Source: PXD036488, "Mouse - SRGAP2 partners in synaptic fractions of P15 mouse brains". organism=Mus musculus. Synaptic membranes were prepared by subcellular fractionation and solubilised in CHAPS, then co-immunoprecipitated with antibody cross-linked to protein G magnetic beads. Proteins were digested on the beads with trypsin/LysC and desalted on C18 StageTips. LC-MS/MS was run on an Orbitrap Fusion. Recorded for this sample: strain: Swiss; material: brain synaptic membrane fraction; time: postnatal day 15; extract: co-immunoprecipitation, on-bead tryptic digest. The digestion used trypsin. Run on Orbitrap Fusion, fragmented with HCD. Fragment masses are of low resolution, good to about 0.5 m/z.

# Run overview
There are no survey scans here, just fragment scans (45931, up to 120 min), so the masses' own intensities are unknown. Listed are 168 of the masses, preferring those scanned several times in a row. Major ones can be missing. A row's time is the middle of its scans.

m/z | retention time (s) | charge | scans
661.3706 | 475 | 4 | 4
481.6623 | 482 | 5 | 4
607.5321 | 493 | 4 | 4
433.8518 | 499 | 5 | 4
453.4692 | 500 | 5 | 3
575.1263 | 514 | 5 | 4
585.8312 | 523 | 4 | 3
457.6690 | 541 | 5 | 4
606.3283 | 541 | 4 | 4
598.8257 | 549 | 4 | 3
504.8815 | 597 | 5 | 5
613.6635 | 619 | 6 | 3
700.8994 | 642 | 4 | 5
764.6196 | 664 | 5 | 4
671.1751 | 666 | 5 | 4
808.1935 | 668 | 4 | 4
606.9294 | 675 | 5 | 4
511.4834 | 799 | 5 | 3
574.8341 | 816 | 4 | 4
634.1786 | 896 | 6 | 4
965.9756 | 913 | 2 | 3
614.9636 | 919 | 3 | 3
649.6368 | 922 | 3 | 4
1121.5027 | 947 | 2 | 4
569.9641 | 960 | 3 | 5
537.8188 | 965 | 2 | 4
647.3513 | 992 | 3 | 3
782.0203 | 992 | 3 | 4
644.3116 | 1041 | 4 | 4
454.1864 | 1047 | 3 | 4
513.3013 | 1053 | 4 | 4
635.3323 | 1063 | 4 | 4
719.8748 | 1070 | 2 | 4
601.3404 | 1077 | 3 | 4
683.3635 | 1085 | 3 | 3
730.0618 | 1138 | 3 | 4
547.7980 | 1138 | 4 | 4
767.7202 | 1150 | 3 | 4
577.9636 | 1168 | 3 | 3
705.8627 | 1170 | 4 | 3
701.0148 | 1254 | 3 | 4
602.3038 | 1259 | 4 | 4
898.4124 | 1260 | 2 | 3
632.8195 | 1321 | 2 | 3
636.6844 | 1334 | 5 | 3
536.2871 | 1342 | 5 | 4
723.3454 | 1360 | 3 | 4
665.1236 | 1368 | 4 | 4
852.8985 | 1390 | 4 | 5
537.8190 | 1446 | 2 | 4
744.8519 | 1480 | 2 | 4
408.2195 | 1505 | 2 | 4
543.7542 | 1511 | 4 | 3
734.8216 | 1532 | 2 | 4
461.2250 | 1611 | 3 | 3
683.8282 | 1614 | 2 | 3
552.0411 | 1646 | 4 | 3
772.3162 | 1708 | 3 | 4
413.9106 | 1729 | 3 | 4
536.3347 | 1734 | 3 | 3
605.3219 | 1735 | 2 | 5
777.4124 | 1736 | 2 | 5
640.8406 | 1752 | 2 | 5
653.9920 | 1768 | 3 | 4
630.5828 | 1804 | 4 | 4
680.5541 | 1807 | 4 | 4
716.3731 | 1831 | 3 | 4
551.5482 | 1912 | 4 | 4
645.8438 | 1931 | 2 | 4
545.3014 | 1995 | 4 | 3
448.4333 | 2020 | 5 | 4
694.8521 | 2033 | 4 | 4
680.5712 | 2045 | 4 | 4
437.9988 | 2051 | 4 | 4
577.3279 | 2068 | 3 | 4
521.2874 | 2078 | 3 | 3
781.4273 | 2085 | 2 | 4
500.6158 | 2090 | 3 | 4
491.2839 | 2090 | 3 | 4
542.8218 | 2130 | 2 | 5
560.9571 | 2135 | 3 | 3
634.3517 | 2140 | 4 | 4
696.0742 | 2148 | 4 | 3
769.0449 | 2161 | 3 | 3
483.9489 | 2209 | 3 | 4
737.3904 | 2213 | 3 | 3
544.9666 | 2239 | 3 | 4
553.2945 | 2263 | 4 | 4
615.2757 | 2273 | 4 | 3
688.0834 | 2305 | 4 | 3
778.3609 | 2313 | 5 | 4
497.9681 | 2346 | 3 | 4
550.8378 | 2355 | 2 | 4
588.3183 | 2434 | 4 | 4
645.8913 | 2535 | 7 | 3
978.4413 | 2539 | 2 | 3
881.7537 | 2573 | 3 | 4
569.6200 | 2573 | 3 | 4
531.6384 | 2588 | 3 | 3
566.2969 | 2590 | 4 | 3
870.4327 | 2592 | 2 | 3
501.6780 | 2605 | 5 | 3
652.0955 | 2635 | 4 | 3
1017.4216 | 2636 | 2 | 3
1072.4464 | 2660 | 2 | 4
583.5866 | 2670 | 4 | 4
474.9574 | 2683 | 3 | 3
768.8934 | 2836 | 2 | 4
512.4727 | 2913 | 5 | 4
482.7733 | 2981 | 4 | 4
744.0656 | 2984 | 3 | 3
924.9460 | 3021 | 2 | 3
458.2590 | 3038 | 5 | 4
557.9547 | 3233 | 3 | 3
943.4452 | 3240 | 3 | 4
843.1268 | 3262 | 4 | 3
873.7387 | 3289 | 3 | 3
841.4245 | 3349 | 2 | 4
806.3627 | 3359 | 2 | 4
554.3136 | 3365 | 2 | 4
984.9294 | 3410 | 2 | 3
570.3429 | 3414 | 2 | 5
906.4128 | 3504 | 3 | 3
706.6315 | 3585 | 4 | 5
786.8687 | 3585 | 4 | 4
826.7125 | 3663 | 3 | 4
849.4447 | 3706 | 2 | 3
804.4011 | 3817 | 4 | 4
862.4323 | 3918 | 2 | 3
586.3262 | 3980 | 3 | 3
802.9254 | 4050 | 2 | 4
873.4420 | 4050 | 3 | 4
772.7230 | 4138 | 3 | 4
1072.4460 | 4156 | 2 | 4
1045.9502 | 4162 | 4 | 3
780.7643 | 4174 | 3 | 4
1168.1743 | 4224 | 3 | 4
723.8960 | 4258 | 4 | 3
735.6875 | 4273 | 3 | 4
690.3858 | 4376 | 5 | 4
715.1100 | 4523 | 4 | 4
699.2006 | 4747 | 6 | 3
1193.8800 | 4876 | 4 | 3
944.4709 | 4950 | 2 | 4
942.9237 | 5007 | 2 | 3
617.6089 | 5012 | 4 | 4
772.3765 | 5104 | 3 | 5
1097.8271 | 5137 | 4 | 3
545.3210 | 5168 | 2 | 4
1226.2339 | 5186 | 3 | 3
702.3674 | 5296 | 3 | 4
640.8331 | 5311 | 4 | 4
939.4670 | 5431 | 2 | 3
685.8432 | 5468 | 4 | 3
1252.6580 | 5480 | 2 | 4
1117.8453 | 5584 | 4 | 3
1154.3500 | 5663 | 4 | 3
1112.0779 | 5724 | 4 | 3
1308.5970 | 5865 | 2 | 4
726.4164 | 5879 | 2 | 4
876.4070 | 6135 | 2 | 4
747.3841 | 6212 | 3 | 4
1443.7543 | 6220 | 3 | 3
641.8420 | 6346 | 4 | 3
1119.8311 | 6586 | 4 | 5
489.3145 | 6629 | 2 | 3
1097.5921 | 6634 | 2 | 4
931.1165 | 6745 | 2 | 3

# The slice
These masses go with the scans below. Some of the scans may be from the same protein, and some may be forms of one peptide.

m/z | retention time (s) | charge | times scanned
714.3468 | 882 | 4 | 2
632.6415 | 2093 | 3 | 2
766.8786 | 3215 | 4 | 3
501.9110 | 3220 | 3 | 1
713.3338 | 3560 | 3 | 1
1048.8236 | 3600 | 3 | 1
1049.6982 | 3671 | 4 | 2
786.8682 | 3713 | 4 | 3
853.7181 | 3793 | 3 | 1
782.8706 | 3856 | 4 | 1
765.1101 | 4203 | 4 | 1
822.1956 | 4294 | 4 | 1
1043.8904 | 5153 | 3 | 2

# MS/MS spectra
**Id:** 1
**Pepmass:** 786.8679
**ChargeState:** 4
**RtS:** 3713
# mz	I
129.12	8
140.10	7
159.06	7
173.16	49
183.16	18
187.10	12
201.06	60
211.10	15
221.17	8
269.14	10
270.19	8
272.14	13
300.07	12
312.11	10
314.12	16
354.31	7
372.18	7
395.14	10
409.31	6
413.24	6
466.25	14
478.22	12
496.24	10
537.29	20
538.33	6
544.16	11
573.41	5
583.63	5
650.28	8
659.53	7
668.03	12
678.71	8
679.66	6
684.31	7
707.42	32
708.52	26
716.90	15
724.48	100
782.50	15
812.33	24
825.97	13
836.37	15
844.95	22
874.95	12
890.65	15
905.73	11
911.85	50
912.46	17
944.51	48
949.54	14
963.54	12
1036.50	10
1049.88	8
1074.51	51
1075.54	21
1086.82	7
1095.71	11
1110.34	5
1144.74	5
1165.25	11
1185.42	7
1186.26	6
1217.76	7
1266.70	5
Ranked matches: {"SLLPSDPM[Oxidation]PSKNISLS[Phospho]SEEEAEGLAGHPR": "50%", "SLLPSDPM[Oxidation]PSKNISLSS[Phospho]EEEAEGLAGHPR": "30%", "SLLPSDPM[Oxidation]PSKNIS[Phospho]LSSEEEAEGLAGHPR": "15%"}
These differ only in where the modification sits.
From: Rab-like protein 6 (Rabl6, Q5U3K5)
Peak labels, assuming the first: {"201.06": "b2", "911.85": "y26-H3PO4+++ or y25+++", "173.16": "a2", "944.51": "y26+++", "707.42": "y7", "812.33": "y22+++ or y23-H3PO4+++", "844.95": "y23+++", "537.29": "y5", "183.16": "b2-H2O", "314.12": "b3", "836.37": "y8", "466.25": "y4", "272.14": "y2", "825.97": "y16-H3PO4++", "874.95": "y16++", "269.14": "y5++", "1036.50": "y10", "650.28": "y6", "659.53": "y18+++", "1217.76": "y23-H3PO4++", "354.31": "y7++", "538.33": "y5 13C", "409.31": "y3", "1144.74": "y21++"}

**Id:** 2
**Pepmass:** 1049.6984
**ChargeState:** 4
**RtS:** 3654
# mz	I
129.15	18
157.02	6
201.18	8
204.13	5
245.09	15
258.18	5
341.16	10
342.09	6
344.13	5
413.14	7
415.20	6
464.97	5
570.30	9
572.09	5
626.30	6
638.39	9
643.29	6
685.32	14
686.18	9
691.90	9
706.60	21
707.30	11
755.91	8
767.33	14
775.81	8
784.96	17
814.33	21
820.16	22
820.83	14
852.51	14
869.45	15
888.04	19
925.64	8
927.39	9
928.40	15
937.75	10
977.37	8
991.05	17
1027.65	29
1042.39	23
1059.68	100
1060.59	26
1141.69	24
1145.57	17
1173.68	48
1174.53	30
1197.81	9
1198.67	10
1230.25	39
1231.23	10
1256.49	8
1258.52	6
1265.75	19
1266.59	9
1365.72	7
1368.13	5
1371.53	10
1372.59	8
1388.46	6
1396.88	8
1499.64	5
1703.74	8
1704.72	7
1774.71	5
Ranked matches: {"VGAKGPQQDS[Phospho]DSDDGEALGGNPM[Oxidation]VAGFQDDVDIEDQTHGK": "55%", "VGAKGPQQDSDS[Phospho]DDGEALGGNPM[Oxidation]VAGFQDDVDIEDQTHGK": "35%"}
These differ only in where the modification sits.
From: Rab-like protein 6 (Rabl6, Q5U3K5)
Peak labels, assuming the first: {"1059.68": "y19++", "1173.68": "y22++", "1230.25": "y23++", "1141.69": "y10", "1042.39": "y9", "814.33": "y7", "888.04": "y16++", "1265.75": "y24++", "129.15": "a2 or y1-H2O", "991.05": "b21-H3PO4++", "784.96": "b16-H3PO4++", "869.45": "b17++", "685.32": "y6", "852.51": "y15++", "820.83": "b17-H3PO4++ or y23+++", "1371.53": "y12", "937.75": "y17++", "341.16": "y3", "1197.81": "b25-H3PO4++", "691.90": "b14-H3PO4++", "638.39": "b7", "570.30": "y5", "927.39": "y8", "1372.59": "y12 13C", "1256.49": "y11", "1703.74": "y15", "413.14": "b5", "1365.72": "b13", "1704.72": "y15 13C", "157.02": "b2", "204.13": "y2", "1499.64": "y13", "1774.71": "y16"}

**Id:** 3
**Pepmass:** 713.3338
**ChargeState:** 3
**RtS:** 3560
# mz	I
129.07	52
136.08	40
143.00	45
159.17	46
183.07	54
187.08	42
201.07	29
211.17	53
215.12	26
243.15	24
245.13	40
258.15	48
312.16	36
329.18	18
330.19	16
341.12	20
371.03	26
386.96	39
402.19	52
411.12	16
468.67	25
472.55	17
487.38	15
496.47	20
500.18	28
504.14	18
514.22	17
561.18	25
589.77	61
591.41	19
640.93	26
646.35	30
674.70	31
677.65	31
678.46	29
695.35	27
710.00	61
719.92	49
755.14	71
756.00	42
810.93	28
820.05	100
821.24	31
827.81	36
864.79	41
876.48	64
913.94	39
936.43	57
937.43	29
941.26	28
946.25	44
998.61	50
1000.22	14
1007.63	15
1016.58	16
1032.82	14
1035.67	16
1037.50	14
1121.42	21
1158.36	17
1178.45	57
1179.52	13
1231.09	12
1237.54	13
Ranked matches: {"AADELEAFLGGGAPGSRHPGGGD": "99%"}
From: Rab-like protein 6 (Rabl6, Q5U3K5)
Peak labels: {"820.05": "y18++", "755.14": "y17++", "876.48": "y19++", "589.77": "y14++", "1178.45": "y14", "936.43": "y10", "402.19": "y5", "998.61": "y21++", "719.92": "y16++", "258.15": "b3", "143.00": "b2", "946.25": "b20++", "386.96": "b4", "646.35": "y15++", "937.43": "y10 13C", "500.18": "b5", "810.93": "y18-H2O++", "941.26": "y20++", "695.35": "y7", "561.18": "y13++", "468.67": "y10++", "1121.42": "y13", "504.14": "y11++ or y17+++", "1007.63": "y11", "1179.52": "y14 13C"}

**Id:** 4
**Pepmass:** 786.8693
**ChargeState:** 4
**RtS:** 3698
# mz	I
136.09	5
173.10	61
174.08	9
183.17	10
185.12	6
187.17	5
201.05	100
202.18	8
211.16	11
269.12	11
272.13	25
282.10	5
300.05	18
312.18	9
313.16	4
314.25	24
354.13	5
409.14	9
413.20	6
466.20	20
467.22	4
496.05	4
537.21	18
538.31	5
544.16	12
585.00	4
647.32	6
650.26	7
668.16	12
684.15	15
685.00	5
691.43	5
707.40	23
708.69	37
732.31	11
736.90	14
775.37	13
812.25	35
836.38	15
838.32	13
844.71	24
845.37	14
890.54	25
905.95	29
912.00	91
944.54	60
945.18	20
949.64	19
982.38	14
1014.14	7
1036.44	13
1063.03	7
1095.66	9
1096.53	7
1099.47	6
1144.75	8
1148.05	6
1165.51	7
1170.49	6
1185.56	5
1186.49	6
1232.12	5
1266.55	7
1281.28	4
Ranked matches: {"SLLPSDPM[Oxidation]PSKNIS[Phospho]LSSEEEAEGLAGHPR": "40%", "SLLPSDPM[Oxidation]PSKNISLS[Phospho]SEEEAEGLAGHPR": "20%", "SLLPSDPM[Oxidation]PS[Phospho]KNISLSSEEEAEGLAGHPR": "20%", "something unlisted": "20%"}
These differ only in where the modification sits.
From: Rab-like protein 6 (Rabl6, Q5U3K5)
Peak labels, assuming the first: {"201.05": "b2", "912.00": "y25+++ or y26-H3PO4+++", "173.10": "a2", "944.54": "y26+++", "812.25": "y22+++ or y23-H3PO4+++", "272.13": "y2", "314.25": "b3", "844.71": "y23+++", "707.40": "y7", "466.20": "y4", "537.21": "y5", "836.38": "y8", "982.38": "y27+++ or b18-NH3++", "1036.44": "y10", "269.12": "y5++", "409.14": "y3", "1144.75": "y21++", "650.26": "y6", "1165.51": "y11", "1170.49": "b22-H3PO4++", "691.43": "y13++", "354.13": "y7++", "538.31": "y5 13C", "467.22": "y4 13C"}

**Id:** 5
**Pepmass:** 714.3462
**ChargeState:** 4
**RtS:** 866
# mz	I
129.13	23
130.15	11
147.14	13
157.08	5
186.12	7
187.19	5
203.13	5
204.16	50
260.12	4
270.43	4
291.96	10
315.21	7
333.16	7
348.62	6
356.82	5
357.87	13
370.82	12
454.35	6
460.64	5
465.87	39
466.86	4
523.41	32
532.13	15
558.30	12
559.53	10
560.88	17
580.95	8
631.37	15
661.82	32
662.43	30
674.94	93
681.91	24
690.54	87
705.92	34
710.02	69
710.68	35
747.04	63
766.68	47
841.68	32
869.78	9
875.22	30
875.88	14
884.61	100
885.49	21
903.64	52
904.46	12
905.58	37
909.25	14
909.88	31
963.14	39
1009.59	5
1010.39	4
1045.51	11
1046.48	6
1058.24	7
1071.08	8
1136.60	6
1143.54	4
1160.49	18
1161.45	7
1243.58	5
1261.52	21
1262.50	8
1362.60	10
Ranked matches: {"RAPTRGTPPWSDGLTTDDSERPQEGK": "99%"}
From: Rab-like protein 6 (Rabl6, Q5U3K5)
Peak labels: {"884.61": "b24+++", "690.54": "b13++", "710.02": "precursor-H2O++++", "747.04": "b14++", "903.64": "b25+++", "204.16": "y2", "766.68": "y14++ or b21+++", "465.87": "y8++", "963.14": "b18++", "905.58": "b17++", "705.92": "y19+++", "661.82": "b12++", "841.68": "b23+++", "523.41": "y9++", "129.13": "a1 or y1-H2O", "1261.52": "y11", "1160.49": "y10", "560.88": "b10++", "631.37": "y11++", "532.13": "b15+++", "147.14": "y1", "357.87": "y6++", "370.82": "b7++", "558.30": "y5", "1045.51": "y9", "1362.60": "y12", "291.96": "b5++", "1071.08": "b20++", "580.95": "y10++", "1262.50": "y11 13C", "1058.24": "y19++", "1161.45": "y10 13C", "186.12": "y2-H2O", "315.21": "y3-H2O", "333.16": "y3", "1046.48": "y9 13C", "1009.59": "y18++", "460.64": "b13+++", "1243.58": "y11-H2O", "1143.54": "y10-NH3"}

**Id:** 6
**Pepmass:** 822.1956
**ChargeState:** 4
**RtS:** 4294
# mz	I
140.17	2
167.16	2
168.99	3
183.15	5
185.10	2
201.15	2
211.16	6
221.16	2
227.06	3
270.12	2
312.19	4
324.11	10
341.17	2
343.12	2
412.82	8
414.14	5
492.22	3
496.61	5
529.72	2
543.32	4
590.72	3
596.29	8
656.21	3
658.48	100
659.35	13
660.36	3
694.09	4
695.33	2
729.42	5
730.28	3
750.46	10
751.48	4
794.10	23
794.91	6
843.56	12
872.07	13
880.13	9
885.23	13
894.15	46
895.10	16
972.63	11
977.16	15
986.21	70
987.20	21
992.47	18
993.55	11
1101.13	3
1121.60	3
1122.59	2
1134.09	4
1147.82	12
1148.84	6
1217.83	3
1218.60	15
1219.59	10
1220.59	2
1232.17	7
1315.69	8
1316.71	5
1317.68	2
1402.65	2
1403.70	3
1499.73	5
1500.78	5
Ranked matches: {"RSIISRLFGTSPAAEVTPSPPEPAPALEAPAR": "99%"}
From: Rab-like protein 6 (Rabl6, Q5U3K5)
Peak labels: {"658.48": "b12++ or y13++", "986.21": "b19++ or y20++", "894.15": "b17++", "794.10": "b15++", "992.47": "y10", "1218.60": "y12 or b11", "885.23": "b17-H2O++ or b17-NH3++", "1147.82": "b22++", "843.56": "b16++", "993.55": "y10 13C", "750.46": "y15++", "1315.69": "b12 or y13", "412.82": "y8++", "414.14": "y4", "729.42": "b14++", "1499.73": "y15", "543.32": "y5", "1121.60": "y11", "227.06": "b2-NH3", "656.21": "y6", "343.12": "y3", "1122.59": "y11 13C", "1402.65": "y14"}

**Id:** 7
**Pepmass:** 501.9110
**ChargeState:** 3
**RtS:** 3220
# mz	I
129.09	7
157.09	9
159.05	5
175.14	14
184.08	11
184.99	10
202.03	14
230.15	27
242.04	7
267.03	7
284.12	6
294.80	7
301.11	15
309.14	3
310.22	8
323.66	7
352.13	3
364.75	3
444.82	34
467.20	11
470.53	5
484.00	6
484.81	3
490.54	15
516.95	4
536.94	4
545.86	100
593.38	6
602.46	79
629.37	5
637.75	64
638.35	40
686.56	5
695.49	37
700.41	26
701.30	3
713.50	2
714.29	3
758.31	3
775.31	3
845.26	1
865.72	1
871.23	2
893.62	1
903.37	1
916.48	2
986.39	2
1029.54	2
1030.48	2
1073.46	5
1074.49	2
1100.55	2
Ranked matches: {"NDALSDLERWER": "99%"}
From: Arf-GAP with GTPase, ANK repeat and PH domain-containing protein 1 (Agap1, E9Q3K3)
Peak labels: {"545.86": "y8++", "602.46": "y9++", "637.75": "y10++", "695.49": "y11++", "444.82": "y6++", "230.15": "b2", "490.54": "y3", "301.11": "b3", "175.14": "y1", "202.03": "a2", "157.09": "y1-H2O", "284.12": "b3-NH3", "593.38": "y9-H2O++", "159.05": "imm. W", "686.56": "y11-H2O++", "536.94": "y8-H2O++", "775.31": "y5", "758.31": "y5-NH3"}

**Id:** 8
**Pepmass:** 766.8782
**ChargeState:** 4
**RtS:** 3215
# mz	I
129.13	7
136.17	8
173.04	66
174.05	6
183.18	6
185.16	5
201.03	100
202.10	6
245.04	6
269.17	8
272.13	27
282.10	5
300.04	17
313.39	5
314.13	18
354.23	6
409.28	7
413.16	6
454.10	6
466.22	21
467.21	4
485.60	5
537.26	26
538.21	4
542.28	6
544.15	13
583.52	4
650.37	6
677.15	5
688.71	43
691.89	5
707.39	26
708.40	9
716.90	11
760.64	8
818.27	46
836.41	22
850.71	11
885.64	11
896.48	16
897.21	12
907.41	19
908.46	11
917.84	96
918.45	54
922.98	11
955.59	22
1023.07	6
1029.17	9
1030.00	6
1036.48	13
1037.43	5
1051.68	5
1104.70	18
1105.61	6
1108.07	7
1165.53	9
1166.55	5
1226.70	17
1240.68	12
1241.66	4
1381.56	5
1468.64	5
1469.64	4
Ranked matches: {"SLLPSDPM[Oxidation]PSKNISLSSEEEAEGLAGHPR": "99%"}
From: Rab-like protein 6 (Rabl6, Q5U3K5)
Peak labels: {"201.03": "b2", "917.84": "y26+++", "173.04": "a2", "818.27": "y23+++", "272.13": "y2", "707.39": "y7", "537.26": "y5", "955.59": "y27+++", "836.41": "y8", "466.22": "y4", "907.41": "y9", "1104.70": "y21++", "314.13": "b3", "1226.70": "y23++", "1036.48": "y10", "908.46": "y9 13C", "885.64": "y25+++ or b17++", "850.71": "y24-H2O+++ or y24-NH3+++", "708.40": "y7 13C", "1165.53": "y11", "269.17": "y5++", "409.28": "y3", "650.37": "y6", "354.23": "y7++", "1468.64": "y14", "1166.55": "y11 13C", "1381.56": "y13", "1037.43": "y10 13C", "1469.64": "y14 13C", "538.21": "y5 13C", "467.21": "y4 13C"}

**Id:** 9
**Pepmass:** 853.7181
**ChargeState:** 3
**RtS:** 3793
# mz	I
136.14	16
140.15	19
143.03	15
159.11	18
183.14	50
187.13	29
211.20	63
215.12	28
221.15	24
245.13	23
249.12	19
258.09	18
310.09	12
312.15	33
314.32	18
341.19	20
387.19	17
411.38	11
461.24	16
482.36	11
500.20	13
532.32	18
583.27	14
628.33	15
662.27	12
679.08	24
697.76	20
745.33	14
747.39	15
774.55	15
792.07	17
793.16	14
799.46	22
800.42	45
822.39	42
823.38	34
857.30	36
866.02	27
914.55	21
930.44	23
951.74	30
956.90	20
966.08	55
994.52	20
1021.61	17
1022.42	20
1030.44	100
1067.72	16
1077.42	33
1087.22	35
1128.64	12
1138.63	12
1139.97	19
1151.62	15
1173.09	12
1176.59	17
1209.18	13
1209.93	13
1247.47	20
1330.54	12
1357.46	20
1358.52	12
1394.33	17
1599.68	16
Compared with scan 3, the neutral mass is about 421.15 Da heavier. Recurring here: scan 3's b2, b3, b4 and b5. Moved by the same mass, divided by the ion's charge: that scan's y10 to 1357.46 (y13 here), y15++ to 857.30 (y18++ here), y16++ to 930.44 (y19++ here), y17++ to 966.08 (y20++ here), y18++ to 1030.44 (y21++ here).
Ranked matches: {"AADELEAFLGGGAPGSRHPGGGDYEE": "90%"}
From: Rab-like protein 6 (Rabl6, Q5U3K5)
Peak labels: {"1030.44": "y21++", "966.08": "y20++", "800.42": "y17++ or b17++", "857.30": "y18++", "1087.22": "y22++", "679.08": "b15++ or y13++", "930.44": "y19++", "1357.46": "y13", "258.09": "b3", "1021.61": "y21-H2O++", "387.19": "b4", "1599.68": "y17 or b17", "136.14": "imm. Y", "1151.62": "y23++", "143.03": "b2", "500.20": "b5", "1209.18": "y24++", "1358.52": "y13 13C"}

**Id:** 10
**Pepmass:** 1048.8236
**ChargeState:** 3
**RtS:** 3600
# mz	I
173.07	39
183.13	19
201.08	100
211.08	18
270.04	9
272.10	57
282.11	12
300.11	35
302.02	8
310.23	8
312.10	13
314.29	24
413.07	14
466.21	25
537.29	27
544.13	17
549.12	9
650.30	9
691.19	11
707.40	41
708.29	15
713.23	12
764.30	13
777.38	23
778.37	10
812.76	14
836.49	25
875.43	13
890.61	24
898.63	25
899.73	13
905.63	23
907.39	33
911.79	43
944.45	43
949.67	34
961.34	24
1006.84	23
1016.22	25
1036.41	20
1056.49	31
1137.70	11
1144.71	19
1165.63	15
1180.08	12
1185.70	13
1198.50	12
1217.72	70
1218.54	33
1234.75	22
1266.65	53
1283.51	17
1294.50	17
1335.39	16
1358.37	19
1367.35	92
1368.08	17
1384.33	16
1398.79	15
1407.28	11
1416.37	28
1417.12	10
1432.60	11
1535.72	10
Ranked matches: {"SLLPSDPM[Oxidation]PSKNIS[Phospho]LSSEEEAEGLAGHPR": "35%", "SLLPSDPM[Oxidation]PSKNISLS[Phospho]SEEEAEGLAGHPR": "35%", "SLLPSDPM[Oxidation]PSKNISLSS[Phospho]EEEAEGLAGHPR": "20%"}
These differ only in where the modification sits.
From: Rab-like protein 6 (Rabl6, Q5U3K5)
Peak labels, assuming the first: {"201.08": "b2", "1217.72": "y23-H3PO4++ or y22++", "272.10": "y2", "1266.65": "y23++", "911.79": "y26-H3PO4+++ or y25+++", "944.45": "y26+++", "707.40": "y7", "173.07": "a2", "949.67": "y27-H3PO4+++", "907.39": "y9", "1416.37": "y26++", "537.29": "y5", "466.21": "y4", "836.49": "y8", "1016.22": "precursor-H3PO4+++", "314.29": "b3", "1036.41": "y10", "183.13": "b2-H2O", "1144.71": "y21++", "1294.50": "y12", "1368.08": "y25++", "1283.51": "b12", "708.29": "y7 13C", "1165.63": "y11", "1407.28": "y26-H2O++", "650.30": "y6"}

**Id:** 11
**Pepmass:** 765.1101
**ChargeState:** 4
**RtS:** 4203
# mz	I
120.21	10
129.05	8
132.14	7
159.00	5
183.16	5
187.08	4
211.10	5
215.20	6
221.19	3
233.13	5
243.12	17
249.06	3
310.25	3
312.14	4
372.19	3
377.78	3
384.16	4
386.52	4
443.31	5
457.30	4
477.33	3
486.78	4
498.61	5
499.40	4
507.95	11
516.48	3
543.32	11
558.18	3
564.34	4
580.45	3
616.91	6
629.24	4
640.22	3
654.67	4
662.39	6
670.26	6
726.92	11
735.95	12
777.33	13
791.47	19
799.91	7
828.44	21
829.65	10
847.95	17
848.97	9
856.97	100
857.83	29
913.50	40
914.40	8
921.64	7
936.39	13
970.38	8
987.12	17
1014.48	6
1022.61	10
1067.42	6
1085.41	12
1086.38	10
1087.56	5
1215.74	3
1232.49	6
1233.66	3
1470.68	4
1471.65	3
Ranked matches: {"EQKAADELEAFLGGGAPGSRHPGGGDYEEL": "90%"}
From: Rab-like protein 6 (Rabl6, Q5U3K5)
Peak labels: {"856.97": "y18++", "913.50": "y19++", "828.44": "y17++", "243.12": "y2-H2O", "847.95": "y18-H2O++", "987.12": "y20++", "936.39": "y9", "1085.41": "b10", "735.95": "y14++", "507.95": "b9++", "543.32": "b10++", "120.21": "imm. F", "1086.38": "b10 13C", "1022.61": "y21++", "132.14": "y1", "1067.42": "b10-H2O", "1232.49": "b11", "1014.48": "b9", "616.91": "b11++", "443.31": "b8++", "1470.68": "y14", "457.30": "b4", "372.19": "y3-H2O", "1233.66": "b11 13C", "1471.65": "y14 13C"}

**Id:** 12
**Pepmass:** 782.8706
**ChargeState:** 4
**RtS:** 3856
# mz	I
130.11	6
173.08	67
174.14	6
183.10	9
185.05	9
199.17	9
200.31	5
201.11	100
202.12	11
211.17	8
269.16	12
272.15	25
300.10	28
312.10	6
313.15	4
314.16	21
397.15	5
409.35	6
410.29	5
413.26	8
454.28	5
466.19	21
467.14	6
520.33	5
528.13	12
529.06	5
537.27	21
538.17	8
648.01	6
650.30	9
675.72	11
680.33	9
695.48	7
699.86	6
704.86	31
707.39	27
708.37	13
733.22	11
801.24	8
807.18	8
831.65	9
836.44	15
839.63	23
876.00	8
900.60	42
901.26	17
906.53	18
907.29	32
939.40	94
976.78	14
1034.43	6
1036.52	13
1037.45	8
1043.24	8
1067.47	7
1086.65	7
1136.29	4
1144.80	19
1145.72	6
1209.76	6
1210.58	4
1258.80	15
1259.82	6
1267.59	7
Ranked matches: {"SLLPSDPMPSKNISLS[Phospho]SEEEAEGLAGHPR": "30%", "SLLPSDPMPSKNIS[Phospho]LSSEEEAEGLAGHPR": "30%", "SLLPSDPMPSKNISLSS[Phospho]EEEAEGLAGHPR": "30%"}
These differ only in where the modification sits.
From: Rab-like protein 6 (Rabl6, Q5U3K5)
Peak labels, assuming the first: {"201.11": "b2", "939.40": "y26+++ or y18-H3PO4++", "173.08": "a2", "707.39": "y7", "272.15": "y2", "839.63": "y23+++", "537.27": "y5", "466.19": "y4", "314.16": "b3", "1144.80": "y21++", "1258.80": "y23++", "836.44": "y8", "976.78": "y27+++", "1036.52": "y10", "708.37": "y7 13C", "269.16": "y5++", "831.65": "y15++", "650.30": "y6", "183.10": "b2-H2O", "538.17": "y5 13C", "1037.45": "y10 13C", "1267.59": "b12", "409.35": "y3", "1209.76": "y23-H3PO4++", "467.14": "y4 13C", "648.01": "y12++", "520.33": "y5-NH3", "454.28": "y9++"}

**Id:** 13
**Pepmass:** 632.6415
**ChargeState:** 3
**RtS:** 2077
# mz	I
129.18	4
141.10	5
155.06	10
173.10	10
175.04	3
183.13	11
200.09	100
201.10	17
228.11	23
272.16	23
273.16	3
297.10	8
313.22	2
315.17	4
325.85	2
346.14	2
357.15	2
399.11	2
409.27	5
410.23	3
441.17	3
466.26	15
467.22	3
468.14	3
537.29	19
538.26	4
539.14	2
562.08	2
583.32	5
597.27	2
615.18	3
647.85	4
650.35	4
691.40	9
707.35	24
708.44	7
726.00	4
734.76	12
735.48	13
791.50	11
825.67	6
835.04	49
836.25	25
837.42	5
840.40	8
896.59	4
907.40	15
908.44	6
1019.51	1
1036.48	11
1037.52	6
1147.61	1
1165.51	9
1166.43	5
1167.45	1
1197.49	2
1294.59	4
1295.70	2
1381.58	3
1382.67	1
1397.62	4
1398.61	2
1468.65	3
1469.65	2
Against scan 8, this peptide measures about 1168.58 Da lighter. Recurring here: that scan's y5, y6, y7, y9, y10, y11, y13 and y14.
Ranked matches: {"NISLSSEEEAEGLAGHPR": "99%"}
From: Rab-like protein 6 (Rabl6, Q5U3K5)
Peak labels: {"200.09": "a2", "835.04": "y16++", "707.35": "y7", "272.16": "y2", "228.11": "b2", "537.29": "y5", "466.26": "y4", "907.40": "y9", "734.76": "y14++", "1036.48": "y10", "791.50": "y15++", "1165.51": "y11", "691.40": "y13++", "297.10": "b3-H2O", "708.44": "y7 13C", "1037.52": "y10 13C", "908.44": "y9 13C", "1166.43": "y11 13C", "409.27": "y3", "583.32": "y11++", "647.85": "y12++", "726.00": "y14-H2O++", "315.17": "b3", "538.26": "y5 13C", "650.35": "y6", "1294.59": "y12", "1468.65": "y14", "175.04": "y1", "1381.58": "y13", "467.22": "y4 13C", "1295.70": "y12 13C", "1382.67": "y13 13C"}

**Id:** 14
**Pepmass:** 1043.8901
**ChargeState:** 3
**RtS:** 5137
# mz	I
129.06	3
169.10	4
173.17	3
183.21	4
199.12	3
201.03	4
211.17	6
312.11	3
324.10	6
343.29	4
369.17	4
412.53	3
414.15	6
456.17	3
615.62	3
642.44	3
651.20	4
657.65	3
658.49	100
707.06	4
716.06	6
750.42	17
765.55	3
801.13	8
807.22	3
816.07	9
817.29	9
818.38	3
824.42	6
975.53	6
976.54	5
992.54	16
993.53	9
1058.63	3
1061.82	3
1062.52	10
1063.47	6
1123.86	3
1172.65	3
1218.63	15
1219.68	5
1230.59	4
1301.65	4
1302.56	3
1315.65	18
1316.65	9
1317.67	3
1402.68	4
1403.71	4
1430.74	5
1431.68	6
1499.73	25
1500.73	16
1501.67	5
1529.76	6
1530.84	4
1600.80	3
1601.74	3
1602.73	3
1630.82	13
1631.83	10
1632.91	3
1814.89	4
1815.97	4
Relative to scan 6, the neutral mass is about 156.10 Da lighter. The peaks in common include scan 6's y3, y4, y10, y14, y15 and y15++. Shifted by that mass, divided by the ion's charge: that scan's b15++ to 716.06 (b14++ here), b16++ to 765.55 (b15++ here), b17++ to 816.07 (b16++ here).
Ranked matches: {"SIISRLFGTSPAAEVTPSPPEPAPALEAPAR": "99%"}
From: Rab-like protein 6 (Rabl6, Q5U3K5)
Peak labels: {"658.49": "y13++", "1499.73": "y15", "1315.65": "y13", "750.42": "y15++", "992.54": "y10", "1500.73": "y15 13C", "1218.63": "y12", "1630.82": "b16", "1631.83": "b16 13C", "1062.52": "b10", "1316.65": "y13 13C", "816.07": "b16++", "993.53": "y10 13C", "801.13": "y16++", "414.15": "y4", "1529.76": "b15", "824.42": "y8", "716.06": "b14++", "975.53": "b9", "1063.47": "b10 13C", "1430.74": "b14", "1219.68": "y12 13C", "976.54": "b9 13C", "1530.84": "b15 13C", "201.03": "b2", "1814.89": "b18", "1301.65": "b13", "1815.97": "b18 13C", "1402.68": "y14", "343.29": "y3", "1302.56": "b13 13C", "1600.80": "y16", "173.17": "a2", "1601.74": "y16 13C", "765.55": "b15++"}

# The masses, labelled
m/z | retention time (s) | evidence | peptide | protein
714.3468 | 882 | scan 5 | RAPTRGTPPWSDGLTTDDSERPQEGK | Rabl6
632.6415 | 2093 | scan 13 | NISLSSEEEAEGLAGHPR | Rabl6
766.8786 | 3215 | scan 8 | SLLPSDPM[Oxidation]PSKNISLSSEEEAEGLAGHPR | Rabl6
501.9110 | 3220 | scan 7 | NDALSDLERWER | Agap1
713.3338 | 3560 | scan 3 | AADELEAFLGGGAPGSRHPGGGD | Rabl6
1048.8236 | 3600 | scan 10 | SLLPSDPM[Oxidation]PSKNIS[Phospho]LSSEEEAEGLAGHPR (site uncertain) | Rabl6
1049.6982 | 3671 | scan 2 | VGAKGPQQDS[Phospho]DSDDGEALGGNPM[Oxidation]VAGFQDDVDIEDQTHGK (site uncertain) | Rabl6
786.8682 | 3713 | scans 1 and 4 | SLLPSDPM[Oxidation]PSKNISLS[Phospho]SEEEAEGLAGHPR (site uncertain) | Rabl6
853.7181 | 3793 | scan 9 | AADELEAFLGGGAPGSRHPGGGDYEE | Rabl6
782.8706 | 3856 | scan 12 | SLLPSDPMPSKNISLS[Phospho]SEEEAEGLAGHPR (site uncertain) | Rabl6
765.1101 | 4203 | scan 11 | EQKAADELEAFLGGGAPGSRHPGGGDYEEL | Rabl6
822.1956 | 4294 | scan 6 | RSIISRLFGTSPAAEVTPSPPEPAPALEAPAR | Rabl6
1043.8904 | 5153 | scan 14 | SIISRLFGTSPAAEVTPSPPEPAPALEAPAR | Rabl6

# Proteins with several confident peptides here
- Scans 1, 2, 3, 4, 5, 6, 8, 9, 10, 11, 12, 13 and 14: 9 peptides of Rab-like protein 6 (Rabl6, Q5U3K5). These scans cover residues 367-398, 427-495, 520-545 and 696-725 of its 725 residues.